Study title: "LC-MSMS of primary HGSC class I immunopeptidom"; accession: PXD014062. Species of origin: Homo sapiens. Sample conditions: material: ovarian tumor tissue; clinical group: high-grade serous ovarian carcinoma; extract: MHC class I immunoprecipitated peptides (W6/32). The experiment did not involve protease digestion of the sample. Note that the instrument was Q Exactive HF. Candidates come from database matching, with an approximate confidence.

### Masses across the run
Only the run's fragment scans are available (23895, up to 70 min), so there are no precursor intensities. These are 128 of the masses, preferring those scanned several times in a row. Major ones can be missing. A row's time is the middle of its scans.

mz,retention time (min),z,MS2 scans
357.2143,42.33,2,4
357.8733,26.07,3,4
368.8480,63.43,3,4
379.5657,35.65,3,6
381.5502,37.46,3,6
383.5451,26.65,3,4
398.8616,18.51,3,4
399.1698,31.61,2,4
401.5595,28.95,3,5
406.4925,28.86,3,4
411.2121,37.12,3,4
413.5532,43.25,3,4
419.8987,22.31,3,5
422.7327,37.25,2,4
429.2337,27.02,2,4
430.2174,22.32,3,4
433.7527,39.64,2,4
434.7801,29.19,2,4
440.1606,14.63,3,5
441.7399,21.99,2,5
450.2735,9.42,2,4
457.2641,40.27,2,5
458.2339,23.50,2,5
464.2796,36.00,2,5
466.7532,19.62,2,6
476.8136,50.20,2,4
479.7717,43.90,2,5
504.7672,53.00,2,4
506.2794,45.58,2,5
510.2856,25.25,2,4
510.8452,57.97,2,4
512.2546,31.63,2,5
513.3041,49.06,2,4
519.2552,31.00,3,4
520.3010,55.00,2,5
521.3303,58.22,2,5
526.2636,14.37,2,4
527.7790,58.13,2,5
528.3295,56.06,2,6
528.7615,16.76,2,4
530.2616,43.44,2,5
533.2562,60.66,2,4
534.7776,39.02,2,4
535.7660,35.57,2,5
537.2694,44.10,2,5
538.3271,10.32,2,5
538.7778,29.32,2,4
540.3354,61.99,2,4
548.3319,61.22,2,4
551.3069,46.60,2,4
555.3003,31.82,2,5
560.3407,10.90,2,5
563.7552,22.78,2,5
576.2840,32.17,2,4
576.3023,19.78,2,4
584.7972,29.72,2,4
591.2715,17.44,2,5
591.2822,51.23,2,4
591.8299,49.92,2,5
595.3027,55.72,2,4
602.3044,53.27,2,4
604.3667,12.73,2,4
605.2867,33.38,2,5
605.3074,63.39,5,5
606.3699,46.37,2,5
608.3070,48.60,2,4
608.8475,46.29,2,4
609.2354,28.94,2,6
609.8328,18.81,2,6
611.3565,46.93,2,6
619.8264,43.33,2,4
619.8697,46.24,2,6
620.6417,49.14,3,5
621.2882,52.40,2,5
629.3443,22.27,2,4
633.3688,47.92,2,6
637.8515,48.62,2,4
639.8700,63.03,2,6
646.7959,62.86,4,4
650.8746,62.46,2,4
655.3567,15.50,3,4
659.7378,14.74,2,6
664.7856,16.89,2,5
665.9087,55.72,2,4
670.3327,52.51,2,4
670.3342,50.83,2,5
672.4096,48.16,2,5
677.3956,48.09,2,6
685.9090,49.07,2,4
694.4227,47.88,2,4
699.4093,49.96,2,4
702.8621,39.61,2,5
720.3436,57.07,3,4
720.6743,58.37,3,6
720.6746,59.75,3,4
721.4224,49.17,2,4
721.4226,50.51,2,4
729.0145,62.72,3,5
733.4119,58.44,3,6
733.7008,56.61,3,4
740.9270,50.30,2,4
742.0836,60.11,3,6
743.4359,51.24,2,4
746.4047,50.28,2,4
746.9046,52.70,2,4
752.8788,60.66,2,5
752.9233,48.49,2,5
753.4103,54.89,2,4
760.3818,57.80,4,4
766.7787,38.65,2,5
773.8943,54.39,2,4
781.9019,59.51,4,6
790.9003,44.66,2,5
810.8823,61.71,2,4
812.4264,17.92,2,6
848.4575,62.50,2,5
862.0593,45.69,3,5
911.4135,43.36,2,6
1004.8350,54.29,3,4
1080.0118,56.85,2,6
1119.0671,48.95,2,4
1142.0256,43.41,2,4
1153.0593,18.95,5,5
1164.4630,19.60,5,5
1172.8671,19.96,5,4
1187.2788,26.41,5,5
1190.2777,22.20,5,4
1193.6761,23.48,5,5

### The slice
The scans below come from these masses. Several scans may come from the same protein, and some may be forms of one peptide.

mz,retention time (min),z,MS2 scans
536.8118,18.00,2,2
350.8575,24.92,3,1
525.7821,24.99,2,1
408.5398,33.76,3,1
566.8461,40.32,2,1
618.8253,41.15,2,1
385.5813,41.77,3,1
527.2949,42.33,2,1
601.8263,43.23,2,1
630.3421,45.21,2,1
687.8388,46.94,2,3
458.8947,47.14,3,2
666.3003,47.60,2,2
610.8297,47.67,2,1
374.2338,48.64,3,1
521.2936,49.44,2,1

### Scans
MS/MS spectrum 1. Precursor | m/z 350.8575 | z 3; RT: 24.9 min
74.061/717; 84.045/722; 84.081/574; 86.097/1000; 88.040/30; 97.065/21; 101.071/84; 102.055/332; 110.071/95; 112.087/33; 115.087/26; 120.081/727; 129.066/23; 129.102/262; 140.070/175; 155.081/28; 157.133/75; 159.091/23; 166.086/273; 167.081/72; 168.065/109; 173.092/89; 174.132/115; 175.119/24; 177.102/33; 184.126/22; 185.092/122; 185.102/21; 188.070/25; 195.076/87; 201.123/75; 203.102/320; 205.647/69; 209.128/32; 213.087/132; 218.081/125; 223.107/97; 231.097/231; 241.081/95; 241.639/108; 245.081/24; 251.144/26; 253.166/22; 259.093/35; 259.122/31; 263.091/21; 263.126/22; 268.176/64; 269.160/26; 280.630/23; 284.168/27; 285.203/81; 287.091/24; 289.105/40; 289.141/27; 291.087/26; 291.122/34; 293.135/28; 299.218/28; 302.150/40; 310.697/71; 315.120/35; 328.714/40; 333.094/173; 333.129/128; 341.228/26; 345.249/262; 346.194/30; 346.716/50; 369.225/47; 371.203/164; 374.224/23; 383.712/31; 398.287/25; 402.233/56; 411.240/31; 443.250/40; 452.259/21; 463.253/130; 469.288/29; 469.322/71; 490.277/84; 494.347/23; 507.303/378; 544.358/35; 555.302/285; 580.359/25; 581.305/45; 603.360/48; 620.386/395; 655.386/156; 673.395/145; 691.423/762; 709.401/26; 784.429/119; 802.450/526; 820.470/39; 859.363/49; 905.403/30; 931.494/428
Peptide: TEEAIRKGF
Certainty: almost certain
Peaks accounted for: a1 (74.06), imm. E-H2O (84.05), imm. K-NH3 (84.08), imm. L/I (86.10), imm. E (102.06), imm. R-NH3 (112.09), imm. F (120.08), y1 (166.09), a2 (203.10), b2-H2O (213.09), y2 (223.11), b2 (231.10), internal-EE-H2O (241.08), internal-EE (259.09), internal-RK (285.20), y5++ (310.70), internal-AIR (341.23), internal-IRK (398.29), internal-AIRK (469.32), y4-NH3 (490.28), y4 (507.30), y5-NH3 (603.36), y5 (620.39), y6 (691.42), y7-H2O (802.45), y7 (820.47), y8-H2O (931.49)

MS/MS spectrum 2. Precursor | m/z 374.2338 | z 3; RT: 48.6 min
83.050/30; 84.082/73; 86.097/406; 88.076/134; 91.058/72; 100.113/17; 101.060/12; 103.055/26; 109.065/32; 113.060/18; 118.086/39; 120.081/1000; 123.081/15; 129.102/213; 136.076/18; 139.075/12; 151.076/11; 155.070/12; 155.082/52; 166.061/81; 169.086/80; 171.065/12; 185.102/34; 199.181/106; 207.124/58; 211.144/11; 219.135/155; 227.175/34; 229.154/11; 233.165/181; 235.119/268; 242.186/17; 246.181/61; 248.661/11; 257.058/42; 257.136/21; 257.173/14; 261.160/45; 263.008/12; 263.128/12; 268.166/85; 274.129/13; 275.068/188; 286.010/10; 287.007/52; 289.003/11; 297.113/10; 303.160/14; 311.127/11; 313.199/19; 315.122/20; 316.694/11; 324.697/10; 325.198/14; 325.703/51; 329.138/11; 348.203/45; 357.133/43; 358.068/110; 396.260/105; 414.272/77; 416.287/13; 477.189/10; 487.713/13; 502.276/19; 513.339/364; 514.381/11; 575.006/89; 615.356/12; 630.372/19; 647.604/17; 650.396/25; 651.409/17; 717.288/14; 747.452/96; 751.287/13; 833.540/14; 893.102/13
Peptide: FLLPHPGLKV
Certainty: almost certain
Peaks accounted for: imm. K-NH3 (84.08), imm. L/I (86.10), y1 (118.09), imm. F (120.08), internal-PG (155.08), internal-LL-CO (199.18), internal-PH-CO (207.12), internal-LP (211.14), internal-LL (227.18), y2-NH3 (229.15), a2 (233.17), internal-PH (235.12), internal-LK (242.19), y2 (246.18), y5-NH3++ (248.66), y5++ (257.17), b2 (261.16), internal-PGL (268.17), y6++ (325.70), internal-LPH (348.20), internal-PGLK (396.26), y4 (416.29), internal-PHPGL (502.28), y5 (513.34), internal-PHPGLK (630.37), y6 (650.40), y7 (747.45)

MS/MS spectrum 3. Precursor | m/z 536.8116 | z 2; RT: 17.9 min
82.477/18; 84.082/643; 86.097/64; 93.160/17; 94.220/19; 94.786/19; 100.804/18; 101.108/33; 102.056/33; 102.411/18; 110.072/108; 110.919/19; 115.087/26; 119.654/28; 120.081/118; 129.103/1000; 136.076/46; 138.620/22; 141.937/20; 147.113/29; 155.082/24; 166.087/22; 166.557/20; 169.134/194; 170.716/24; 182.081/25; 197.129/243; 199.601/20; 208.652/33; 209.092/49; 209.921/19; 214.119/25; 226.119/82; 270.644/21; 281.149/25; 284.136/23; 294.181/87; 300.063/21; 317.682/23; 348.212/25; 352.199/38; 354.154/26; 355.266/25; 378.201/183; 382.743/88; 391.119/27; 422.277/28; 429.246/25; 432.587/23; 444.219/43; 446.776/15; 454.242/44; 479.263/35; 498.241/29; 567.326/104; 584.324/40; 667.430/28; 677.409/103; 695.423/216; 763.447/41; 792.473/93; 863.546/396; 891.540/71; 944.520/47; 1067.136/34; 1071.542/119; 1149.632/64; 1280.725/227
Peptide: KSKITHPVY
Certainty: almost certain
Peaks accounted for: imm. K-NH3 (84.08), imm. L/I (86.10), a1 (101.11), imm. H (110.07), imm. Y (136.08), y1 (182.08), y2 (281.15), b6++ (348.21), y3 (378.20), y7++ (429.25), b6-H2O (677.41), b6 (695.42), b7 (792.47), a8 (863.55), b8 (891.54), y8 (944.52)

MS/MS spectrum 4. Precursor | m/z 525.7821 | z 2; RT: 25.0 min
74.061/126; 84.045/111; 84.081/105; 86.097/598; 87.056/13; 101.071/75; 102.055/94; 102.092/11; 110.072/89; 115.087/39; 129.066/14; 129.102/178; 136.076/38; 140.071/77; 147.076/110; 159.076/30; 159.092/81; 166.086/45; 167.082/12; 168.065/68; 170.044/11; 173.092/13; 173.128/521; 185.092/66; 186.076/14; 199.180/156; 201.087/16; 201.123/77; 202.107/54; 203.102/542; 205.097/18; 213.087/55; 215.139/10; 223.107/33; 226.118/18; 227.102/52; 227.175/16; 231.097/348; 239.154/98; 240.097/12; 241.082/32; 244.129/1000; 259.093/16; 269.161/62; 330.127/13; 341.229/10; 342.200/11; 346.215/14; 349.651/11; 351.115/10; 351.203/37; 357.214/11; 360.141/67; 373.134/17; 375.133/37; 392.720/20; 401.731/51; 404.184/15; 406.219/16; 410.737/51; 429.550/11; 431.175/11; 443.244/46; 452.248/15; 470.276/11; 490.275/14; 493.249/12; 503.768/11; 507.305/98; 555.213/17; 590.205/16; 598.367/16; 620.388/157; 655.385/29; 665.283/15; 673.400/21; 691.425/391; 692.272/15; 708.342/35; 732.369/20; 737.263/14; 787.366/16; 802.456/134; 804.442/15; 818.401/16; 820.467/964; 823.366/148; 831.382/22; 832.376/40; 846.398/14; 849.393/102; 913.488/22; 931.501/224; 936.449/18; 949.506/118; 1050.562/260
Same neutral mass as scan 1, in a different charge state and at about the same time. The peaks in common include that scan's b2, y1, y2, y4, y5, y6 and y7.
Peptide: TEEAIRKGF
Certainty: almost certain
Peaks accounted for: a1 (74.06), imm. E-H2O (84.05), imm. K-NH3 (84.08), imm. L/I (86.10), imm. E (102.06), y1 (166.09), internal-EA-CO (173.09), internal-EA (201.09), a2 (203.10), y2-H2O (205.10), b2-H2O (213.09), y2 (223.11), b2 (231.10), internal-EE-H2O (241.08), internal-EE (259.09), internal-EEA (330.13), internal-AIR (341.23), y6++ (346.22), y3 (351.20), b3 (360.14), y7-H2O++ (401.73), b7-NH3++ (406.22), y7++ (410.74), b4 (431.18), b8++ (443.24), y4-NH3 (490.28), y4 (507.31), y5 (620.39), y6 (691.43), y7-H2O (802.46), y7 (820.47), y8-H2O (931.50), y8 (949.51), precursor (1050.56)

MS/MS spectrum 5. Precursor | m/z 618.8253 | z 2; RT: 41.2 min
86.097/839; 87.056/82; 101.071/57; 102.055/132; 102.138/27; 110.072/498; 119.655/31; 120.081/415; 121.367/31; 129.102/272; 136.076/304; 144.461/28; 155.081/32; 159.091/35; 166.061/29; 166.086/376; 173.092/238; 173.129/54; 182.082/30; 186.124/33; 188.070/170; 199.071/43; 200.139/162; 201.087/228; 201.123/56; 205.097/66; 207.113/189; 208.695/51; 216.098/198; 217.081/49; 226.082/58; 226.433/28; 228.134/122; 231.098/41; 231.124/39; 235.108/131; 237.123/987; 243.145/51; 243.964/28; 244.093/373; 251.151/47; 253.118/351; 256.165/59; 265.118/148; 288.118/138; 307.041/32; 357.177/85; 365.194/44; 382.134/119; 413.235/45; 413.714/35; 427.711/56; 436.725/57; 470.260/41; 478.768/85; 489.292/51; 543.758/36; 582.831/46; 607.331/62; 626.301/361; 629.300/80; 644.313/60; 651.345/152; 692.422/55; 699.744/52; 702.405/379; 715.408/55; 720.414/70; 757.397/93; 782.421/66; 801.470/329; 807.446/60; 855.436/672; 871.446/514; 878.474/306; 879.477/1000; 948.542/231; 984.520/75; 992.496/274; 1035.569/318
Peptide: TYNKHINISF
Certainty: more likely than not
Peaks accounted for: imm. L/I (86.10), imm. N (87.06), imm. H (110.07), imm. F (120.08), imm. Y (136.08), y1 (166.09), y2-H2O (235.11), a2 (237.12), y2 (253.12), b2 (265.12), internal-HIN (365.19), b7-NH3++ (427.71), b5-H2O (626.30), b5 (644.31), b6 (757.40), b7 (871.45), b8 (984.52)

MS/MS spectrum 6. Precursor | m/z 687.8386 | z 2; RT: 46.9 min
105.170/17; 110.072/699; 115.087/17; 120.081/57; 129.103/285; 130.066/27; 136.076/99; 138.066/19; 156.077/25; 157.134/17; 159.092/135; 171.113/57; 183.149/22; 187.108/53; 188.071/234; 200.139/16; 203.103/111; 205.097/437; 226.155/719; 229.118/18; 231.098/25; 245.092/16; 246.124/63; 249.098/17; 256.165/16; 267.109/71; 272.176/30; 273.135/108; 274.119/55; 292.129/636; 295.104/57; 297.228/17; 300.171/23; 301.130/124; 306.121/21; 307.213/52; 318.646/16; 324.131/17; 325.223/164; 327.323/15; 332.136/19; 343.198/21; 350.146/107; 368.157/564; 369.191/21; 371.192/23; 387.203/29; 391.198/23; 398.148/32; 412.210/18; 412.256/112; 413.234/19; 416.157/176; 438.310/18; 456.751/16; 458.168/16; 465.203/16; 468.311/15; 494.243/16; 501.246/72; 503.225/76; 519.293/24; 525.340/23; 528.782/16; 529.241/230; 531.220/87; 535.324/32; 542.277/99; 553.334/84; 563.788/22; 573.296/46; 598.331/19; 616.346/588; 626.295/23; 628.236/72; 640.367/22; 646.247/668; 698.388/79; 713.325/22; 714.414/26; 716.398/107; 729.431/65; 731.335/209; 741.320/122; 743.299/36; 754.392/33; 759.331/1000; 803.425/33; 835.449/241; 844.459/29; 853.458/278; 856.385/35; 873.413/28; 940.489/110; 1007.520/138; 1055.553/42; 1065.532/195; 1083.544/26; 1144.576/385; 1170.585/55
Peptide: TEHYDIPKVSW
Certainty: almost certain
Peaks accounted for: imm. H (110.07), imm. Y (136.08), imm. W (159.09), internal-VS (187.11), a2 (203.10), y1 (205.10), internal-PK (226.16), internal-DI (229.12), b2 (231.10), internal-EH-H2O (249.10), internal-EH (267.11), internal-HY-CO (273.14), y2-H2O (274.12), y2 (292.13), internal-HY (301.13), internal-PKV (325.22), b3-H2O (350.15), b3 (368.16), y3 (391.20), internal-PKVS (412.26), internal-HYD (416.16), internal-IPKV (438.31), a4 (503.23), y4 (519.29), internal-HYDI (529.24), b4 (531.22), b9++ (542.28), y9-H2O++ (563.79), y5-H2O (598.33), y5 (616.35), b5-H2O (628.24), b5 (646.25), y6 (729.43), a6 (731.34), b6-H2O (741.32), b6 (759.33), y7 (844.46), b7 (856.39), y8 (1007.52), a9 (1055.55), b9-H2O (1065.53), b9 (1083.54), y9 (1144.58), b10 (1170.59)

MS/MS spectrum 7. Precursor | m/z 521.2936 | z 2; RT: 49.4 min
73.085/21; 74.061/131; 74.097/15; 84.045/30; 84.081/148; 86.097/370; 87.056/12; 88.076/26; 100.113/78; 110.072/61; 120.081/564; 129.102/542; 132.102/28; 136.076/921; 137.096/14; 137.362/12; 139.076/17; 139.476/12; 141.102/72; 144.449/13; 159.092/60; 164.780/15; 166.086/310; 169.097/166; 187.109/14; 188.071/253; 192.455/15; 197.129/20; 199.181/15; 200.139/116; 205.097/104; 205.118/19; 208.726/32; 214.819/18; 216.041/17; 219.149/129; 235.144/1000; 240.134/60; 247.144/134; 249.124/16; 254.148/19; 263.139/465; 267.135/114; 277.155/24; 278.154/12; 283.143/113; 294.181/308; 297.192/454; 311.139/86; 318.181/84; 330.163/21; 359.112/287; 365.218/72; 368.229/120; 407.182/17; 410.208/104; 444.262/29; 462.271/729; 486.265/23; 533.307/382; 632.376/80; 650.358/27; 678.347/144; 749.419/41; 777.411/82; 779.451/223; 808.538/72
Peptide: VYFVAPAKF
Certainty: almost certain
Peaks accounted for: imm. K-NH3 (84.08), imm. F (120.08), imm. Y (136.08), internal-AP-CO (141.10), y1 (166.09), internal-AP (169.10), internal-AK (200.14), internal-FV-CO (219.15), a2 (235.14), internal-APA (240.13), internal-FV (247.14), b2 (263.14), y2-NH3 (277.16), internal-YF-CO (283.14), y2 (294.18), internal-PAK (297.19), internal-YF (311.14), internal-FVA (318.18), y3 (365.22), internal-APAK (368.23), b3 (410.21), y4-H2O (444.26), y4 (462.27), y5 (533.31), y6 (632.38), y7 (779.45)

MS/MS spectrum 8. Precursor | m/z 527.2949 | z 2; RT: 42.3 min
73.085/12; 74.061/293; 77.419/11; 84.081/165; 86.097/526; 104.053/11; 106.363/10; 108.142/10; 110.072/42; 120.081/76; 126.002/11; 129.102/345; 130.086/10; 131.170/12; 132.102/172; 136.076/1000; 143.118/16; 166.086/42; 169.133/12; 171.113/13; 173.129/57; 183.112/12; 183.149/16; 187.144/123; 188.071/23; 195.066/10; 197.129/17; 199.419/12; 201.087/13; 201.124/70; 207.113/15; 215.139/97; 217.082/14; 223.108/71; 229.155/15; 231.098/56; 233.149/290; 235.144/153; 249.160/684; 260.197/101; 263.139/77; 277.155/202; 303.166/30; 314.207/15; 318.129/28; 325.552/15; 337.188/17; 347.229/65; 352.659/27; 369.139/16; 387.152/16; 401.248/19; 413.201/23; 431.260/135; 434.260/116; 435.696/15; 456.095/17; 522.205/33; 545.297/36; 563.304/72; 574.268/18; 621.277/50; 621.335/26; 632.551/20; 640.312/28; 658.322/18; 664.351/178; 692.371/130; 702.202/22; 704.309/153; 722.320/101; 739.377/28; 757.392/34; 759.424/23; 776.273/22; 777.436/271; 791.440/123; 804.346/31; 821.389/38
Peptide: YLLTESSKL
Certainty: almost certain
Peaks accounted for: imm. T (74.06), imm. K-NH3 (84.08), imm. L/I (86.10), y1 (132.10), imm. Y (136.08), internal-LT-CO (187.14), internal-LT-H2O (197.13), internal-LT (215.14), internal-ES (217.08), internal-TE (231.10), a2 (249.16), y2 (260.20), b2 (277.16), internal-SSK (303.17), internal-TES (318.13), y3 (347.23), y4 (434.26), y5-H2O (545.30), y5 (563.30), y6 (664.35), y7-H2O (759.42), y7 (777.44)

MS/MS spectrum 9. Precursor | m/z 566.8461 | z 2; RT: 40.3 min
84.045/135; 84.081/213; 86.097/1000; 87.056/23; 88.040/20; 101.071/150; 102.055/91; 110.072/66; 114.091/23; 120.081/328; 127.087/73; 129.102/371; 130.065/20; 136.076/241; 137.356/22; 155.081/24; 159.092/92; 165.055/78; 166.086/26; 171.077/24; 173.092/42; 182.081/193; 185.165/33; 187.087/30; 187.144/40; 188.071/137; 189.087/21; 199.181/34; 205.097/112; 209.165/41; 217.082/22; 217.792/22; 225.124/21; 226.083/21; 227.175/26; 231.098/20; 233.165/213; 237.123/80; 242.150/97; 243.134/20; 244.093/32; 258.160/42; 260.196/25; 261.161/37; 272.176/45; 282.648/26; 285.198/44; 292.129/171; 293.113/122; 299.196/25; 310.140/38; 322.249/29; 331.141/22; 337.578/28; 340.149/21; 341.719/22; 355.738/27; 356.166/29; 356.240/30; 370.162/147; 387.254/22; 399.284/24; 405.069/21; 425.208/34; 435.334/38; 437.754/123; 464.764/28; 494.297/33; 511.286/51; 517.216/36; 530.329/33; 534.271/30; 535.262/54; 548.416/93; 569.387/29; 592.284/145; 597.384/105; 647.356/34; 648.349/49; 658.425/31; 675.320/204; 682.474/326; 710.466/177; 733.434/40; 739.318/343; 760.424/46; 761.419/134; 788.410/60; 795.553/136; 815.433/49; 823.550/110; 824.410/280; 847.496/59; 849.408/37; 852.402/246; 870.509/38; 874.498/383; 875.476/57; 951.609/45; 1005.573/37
Peptide: KRAQLILQY
Certainty: almost certain
Peaks accounted for: imm. Q-NH3 (84.05), imm. K-NH3 (84.08), imm. L/I (86.10), imm. Q (101.07), imm. Y (136.08), y1 (182.08), y2-H2O (292.13), y2-NH3 (293.11), b5++ (299.20), y2 (310.14), b6++ (355.74), b3 (356.24), a5 (569.39), b5 (597.38), a6 (682.47), b6 (710.47), y6-NH3 (760.42), a7 (795.55), b7 (823.55), b8 (951.61)
Likely co-fragmented peptide: TYNRIINQI (2+), giving b4 (535.26), b5 (648.35), y7 (870.51), b7 (875.48)

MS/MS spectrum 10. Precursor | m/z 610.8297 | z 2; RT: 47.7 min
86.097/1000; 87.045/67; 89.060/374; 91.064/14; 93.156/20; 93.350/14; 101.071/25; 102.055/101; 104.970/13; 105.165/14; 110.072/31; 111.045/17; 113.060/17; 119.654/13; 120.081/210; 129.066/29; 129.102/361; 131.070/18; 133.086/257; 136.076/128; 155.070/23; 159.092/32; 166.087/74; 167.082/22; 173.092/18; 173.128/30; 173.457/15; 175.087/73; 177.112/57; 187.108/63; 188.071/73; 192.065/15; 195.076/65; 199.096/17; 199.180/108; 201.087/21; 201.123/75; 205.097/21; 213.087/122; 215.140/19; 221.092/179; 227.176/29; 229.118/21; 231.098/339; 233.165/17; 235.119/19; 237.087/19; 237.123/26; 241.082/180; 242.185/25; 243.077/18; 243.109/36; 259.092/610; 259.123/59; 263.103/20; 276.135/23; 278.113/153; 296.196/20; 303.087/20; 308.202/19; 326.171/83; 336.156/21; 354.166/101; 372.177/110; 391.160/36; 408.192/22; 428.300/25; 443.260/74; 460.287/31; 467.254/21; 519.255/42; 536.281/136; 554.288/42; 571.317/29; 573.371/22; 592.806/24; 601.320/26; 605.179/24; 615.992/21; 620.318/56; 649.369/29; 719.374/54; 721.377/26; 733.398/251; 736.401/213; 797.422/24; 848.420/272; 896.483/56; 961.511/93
Peptide: EEIISLKNQF
Certainty: almost certain
Peaks accounted for: imm. L/I (86.10), imm. Q (101.07), a1 (102.06), imm. F (120.08), y1 (166.09), internal-IS-CO (173.13), internal-II-CO (199.18), internal-IS (201.12), internal-II (227.18), a2 (231.10), b2-H2O (241.08), internal-LK (242.19), internal-NQ (243.11), b2 (259.09), y2-H2O (276.14), b3-H2O (354.17), b3 (372.18), y3-NH3 (391.16), y3 (408.19), internal-SLKN (443.26), b4-H2O (467.25), y4-NH3 (519.26), y4 (536.28), b5-H2O (554.29), y5 (649.37), y6-NH3 (719.37), y6 (736.40)

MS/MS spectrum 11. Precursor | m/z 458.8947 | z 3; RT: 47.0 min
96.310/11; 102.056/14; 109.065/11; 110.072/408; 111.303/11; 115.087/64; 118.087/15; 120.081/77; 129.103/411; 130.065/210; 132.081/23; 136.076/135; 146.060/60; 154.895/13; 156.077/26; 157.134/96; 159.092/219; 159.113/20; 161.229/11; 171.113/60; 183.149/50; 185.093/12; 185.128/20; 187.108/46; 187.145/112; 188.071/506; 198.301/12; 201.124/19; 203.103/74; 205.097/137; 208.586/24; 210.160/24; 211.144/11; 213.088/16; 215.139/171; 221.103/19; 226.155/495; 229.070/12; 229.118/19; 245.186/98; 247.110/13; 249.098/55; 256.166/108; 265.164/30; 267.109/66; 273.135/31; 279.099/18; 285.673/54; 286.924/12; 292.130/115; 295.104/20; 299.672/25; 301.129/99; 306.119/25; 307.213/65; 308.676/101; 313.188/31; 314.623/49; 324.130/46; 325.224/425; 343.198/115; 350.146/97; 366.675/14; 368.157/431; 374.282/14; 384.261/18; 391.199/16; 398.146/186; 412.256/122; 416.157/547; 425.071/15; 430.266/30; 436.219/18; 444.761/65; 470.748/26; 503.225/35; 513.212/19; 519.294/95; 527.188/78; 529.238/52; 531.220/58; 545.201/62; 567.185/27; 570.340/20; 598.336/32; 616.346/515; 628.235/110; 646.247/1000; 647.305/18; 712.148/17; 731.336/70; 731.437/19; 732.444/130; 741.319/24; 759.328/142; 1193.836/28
Same neutral mass as scan 6, in a different charge state and at about the same time. Shared peaks include that scan's b4, b5, b6, y1, y2, y3, y4 and y5.
Peptide: TEHYDIPKVSW
Certainty: almost certain
Peaks accounted for: imm. E (102.06), imm. H (110.07), imm. Y (136.08), imm. W (159.09), internal-VS-CO (159.11), internal-IP-CO (183.15), internal-VS (187.11), internal-DI-CO (201.12), a2 (203.10), y1 (205.10), internal-IP (211.14), b2-H2O (213.09), internal-PK (226.16), internal-DI (229.12), internal-EH-H2O (249.10), internal-EH (267.11), internal-HY-CO (273.14), internal-YD (279.10), y2 (292.13), y5-H2O++ (299.67), internal-HY (301.13), y5++ (308.68), b5-H2O++ (314.62), internal-PKV (325.22), b3-H2O (350.15), b3 (368.16), y3 (391.20), internal-PKVS (412.26), internal-HYD (416.16), a4 (503.23), b4-H2O (513.21), y4 (519.29), internal-HYDI (529.24), b4 (531.22), internal-EHYD (545.20), y5-H2O (598.34), y5 (616.35), b5-H2O (628.24), b5 (646.25), a6 (731.34), b6-H2O (741.32), b6 (759.33)

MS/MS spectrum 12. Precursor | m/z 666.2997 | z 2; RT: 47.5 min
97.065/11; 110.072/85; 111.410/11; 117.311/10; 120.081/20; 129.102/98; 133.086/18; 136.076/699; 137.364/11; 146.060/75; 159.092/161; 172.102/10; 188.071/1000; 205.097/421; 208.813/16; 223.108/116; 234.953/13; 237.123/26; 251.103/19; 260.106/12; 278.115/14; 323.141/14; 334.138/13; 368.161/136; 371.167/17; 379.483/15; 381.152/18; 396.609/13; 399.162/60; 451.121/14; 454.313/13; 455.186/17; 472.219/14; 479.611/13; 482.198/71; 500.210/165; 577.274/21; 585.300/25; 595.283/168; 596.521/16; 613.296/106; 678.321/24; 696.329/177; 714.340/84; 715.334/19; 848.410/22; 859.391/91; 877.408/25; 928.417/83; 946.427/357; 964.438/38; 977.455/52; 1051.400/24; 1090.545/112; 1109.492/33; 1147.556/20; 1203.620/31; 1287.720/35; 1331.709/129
Peptide: SSSHTLTYSYW
Certainty: almost certain
Peaks accounted for: imm. H (110.07), imm. Y (136.08), imm. W (159.09), y1 (205.10), internal-YS-CO (223.11), internal-YS (251.10), y2 (368.16), a4 (371.17), b4-H2O (381.15), b4 (399.16), a5 (472.22), b5-H2O (482.20), b5 (500.21), a6 (585.30), b6-H2O (595.28), b6 (613.30), b7-H2O (696.33), b7 (714.34), b8-H2O (859.39), b8 (877.41), b9-H2O (946.43), b9 (964.44), b10-H2O (1109.49)

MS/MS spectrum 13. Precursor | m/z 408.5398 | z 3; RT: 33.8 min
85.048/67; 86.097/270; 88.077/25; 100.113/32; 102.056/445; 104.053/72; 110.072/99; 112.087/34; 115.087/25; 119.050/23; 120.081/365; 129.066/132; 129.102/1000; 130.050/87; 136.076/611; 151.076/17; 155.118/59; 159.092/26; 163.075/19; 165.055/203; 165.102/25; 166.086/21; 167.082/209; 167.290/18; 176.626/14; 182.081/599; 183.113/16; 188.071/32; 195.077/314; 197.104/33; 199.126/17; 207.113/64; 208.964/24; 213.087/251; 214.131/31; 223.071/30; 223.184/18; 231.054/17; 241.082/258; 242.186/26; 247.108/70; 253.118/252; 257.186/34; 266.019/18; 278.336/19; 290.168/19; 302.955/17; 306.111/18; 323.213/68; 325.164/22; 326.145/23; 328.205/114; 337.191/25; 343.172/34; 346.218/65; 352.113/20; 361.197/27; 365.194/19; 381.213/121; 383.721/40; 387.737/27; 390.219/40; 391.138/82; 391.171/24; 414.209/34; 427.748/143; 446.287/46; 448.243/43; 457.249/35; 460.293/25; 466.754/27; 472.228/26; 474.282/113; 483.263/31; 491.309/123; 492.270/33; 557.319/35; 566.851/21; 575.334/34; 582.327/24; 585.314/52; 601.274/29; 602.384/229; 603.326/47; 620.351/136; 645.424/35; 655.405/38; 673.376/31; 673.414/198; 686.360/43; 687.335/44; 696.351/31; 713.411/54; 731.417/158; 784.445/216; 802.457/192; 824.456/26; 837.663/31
Peptide: no peptide assigned

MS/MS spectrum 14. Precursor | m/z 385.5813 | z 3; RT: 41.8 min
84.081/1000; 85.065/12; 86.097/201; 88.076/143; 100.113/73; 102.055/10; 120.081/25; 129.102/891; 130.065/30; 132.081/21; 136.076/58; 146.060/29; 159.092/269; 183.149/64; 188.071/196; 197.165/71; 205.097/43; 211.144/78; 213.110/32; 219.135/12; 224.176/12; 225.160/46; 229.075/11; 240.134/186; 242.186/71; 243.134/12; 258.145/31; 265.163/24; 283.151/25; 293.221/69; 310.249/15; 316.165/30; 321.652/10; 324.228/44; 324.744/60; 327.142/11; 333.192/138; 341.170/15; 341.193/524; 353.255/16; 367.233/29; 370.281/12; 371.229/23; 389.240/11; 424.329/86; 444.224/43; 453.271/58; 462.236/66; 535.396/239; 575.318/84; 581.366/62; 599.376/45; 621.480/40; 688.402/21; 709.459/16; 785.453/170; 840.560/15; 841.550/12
Peptide: KLKPLLEKW
Certainty: almost certain
Peaks accounted for: imm. K-NH3 (84.08), imm. L/I (86.10), imm. E (102.06), imm. W (159.09), y1 (205.10), b2-H2O (224.18), b2-NH3 (225.16), b2 (242.19), y2-NH3 (316.17), internal-PLL (324.23), y2 (333.19), b3-NH3 (353.26), b3 (370.28), internal-LEK (371.23), y3-H2O (444.22), internal-PLLE (453.27), y3 (462.24), y4 (575.32), internal-PLLEK (581.37), y5 (688.40), y6 (785.45)

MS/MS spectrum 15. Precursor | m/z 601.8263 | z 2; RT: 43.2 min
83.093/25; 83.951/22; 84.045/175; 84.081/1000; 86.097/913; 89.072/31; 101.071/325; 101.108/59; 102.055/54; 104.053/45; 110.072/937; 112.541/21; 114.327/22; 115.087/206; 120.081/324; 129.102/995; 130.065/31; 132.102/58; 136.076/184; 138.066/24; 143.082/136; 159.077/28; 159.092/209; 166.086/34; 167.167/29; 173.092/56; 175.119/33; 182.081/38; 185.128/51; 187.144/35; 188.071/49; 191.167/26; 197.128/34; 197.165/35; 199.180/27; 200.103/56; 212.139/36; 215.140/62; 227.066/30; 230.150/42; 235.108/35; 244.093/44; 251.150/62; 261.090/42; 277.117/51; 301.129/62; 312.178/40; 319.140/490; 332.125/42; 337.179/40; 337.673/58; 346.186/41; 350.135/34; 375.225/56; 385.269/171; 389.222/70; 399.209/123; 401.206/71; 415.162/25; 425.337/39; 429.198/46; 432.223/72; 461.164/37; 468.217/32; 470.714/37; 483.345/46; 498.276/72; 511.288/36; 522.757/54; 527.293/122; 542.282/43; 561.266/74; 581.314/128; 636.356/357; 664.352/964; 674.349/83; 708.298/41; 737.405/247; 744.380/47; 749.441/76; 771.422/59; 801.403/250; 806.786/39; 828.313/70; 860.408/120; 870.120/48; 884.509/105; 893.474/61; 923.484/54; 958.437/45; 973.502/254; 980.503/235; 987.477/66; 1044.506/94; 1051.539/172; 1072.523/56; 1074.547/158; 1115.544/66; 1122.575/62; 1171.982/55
Peptide: KTIADLELHY
Certainty: almost certain
Peaks accounted for: imm. E-H2O (84.05), imm. K-NH3 (84.08), imm. L/I (86.10), a1 (101.11), imm. E (102.06), imm. H (110.07), imm. Y (136.08), y1 (182.08), b2-H2O (212.14), b2 (230.15), y2-H2O (301.13), y2 (319.14), internal-TIAD (401.21), internal-ADLE (429.20), y3 (432.22), b9++ (511.29), y4 (561.27), y5 (674.35), b7 (771.42), y7 (860.41), b8 (884.51), y8 (973.50), y9 (1074.55)

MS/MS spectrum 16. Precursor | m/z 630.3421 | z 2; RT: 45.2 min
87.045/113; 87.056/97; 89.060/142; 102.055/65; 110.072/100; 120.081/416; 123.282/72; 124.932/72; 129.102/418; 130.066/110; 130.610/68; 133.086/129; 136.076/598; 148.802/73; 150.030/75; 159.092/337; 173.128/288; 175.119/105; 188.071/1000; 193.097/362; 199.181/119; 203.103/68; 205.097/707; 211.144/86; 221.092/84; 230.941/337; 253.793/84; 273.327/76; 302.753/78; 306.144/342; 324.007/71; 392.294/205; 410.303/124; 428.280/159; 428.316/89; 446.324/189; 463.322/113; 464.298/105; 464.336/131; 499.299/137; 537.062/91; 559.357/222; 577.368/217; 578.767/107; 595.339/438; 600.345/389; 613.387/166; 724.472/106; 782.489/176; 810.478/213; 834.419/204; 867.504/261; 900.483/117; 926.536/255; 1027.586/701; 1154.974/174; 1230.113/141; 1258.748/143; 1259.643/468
Peptide: RTIQTPIGSTW
Certainty: almost certain
Peaks accounted for: imm. W (159.09), y1 (205.10), y2 (306.14), b4 (499.30), b5 (600.35), a7 (782.49), b7 (810.48), b8 (867.50)

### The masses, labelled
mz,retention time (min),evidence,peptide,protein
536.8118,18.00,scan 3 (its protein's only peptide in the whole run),KSKITHPVY,SEC63 (rests on one peptide)
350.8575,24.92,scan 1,TEEAIRKGF,DSP
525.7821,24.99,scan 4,TEEAIRKGF,DSP
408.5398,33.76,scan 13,unknown,-
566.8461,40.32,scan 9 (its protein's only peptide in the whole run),KRAQLILQY,UBE3B (rests on one peptide)
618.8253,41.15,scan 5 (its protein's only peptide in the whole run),TYNKHINISF (uncertain),"THAP2, if the peptide is right (rests on one peptide)"
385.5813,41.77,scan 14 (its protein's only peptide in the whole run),KLKPLLEKW,POU2F1 (or a close relative) (rests on one peptide)
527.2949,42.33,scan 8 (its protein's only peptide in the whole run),YLLTESSKL,COMMD2 (rests on one peptide)
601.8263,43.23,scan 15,KTIADLELHY,DSP
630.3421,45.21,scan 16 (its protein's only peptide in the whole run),RTIQTPIGSTW,UTP14A (or a close relative) (rests on one peptide)
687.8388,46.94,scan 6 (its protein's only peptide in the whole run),TEHYDIPKVSW,FAM32A (rests on one peptide)
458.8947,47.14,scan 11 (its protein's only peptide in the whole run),TEHYDIPKVSW,FAM32A (rests on one peptide)
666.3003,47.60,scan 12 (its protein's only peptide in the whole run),SSSHTLTYSYW,NPTN (rests on one peptide)
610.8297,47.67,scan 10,EEIISLKNQF,DSP
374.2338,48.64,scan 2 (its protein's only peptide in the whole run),FLLPHPGLKV,ATL2 (or a close relative) (rests on one peptide)
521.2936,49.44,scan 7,VYFVAPAKF,LAMC2

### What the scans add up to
- Scans 1, 4, 10 and 15: 3 peptides of Desmoplakin (DSP, P15924). These scans cover residues 578-587, 1357-1366 and 2747-2755 of its 2871 residues.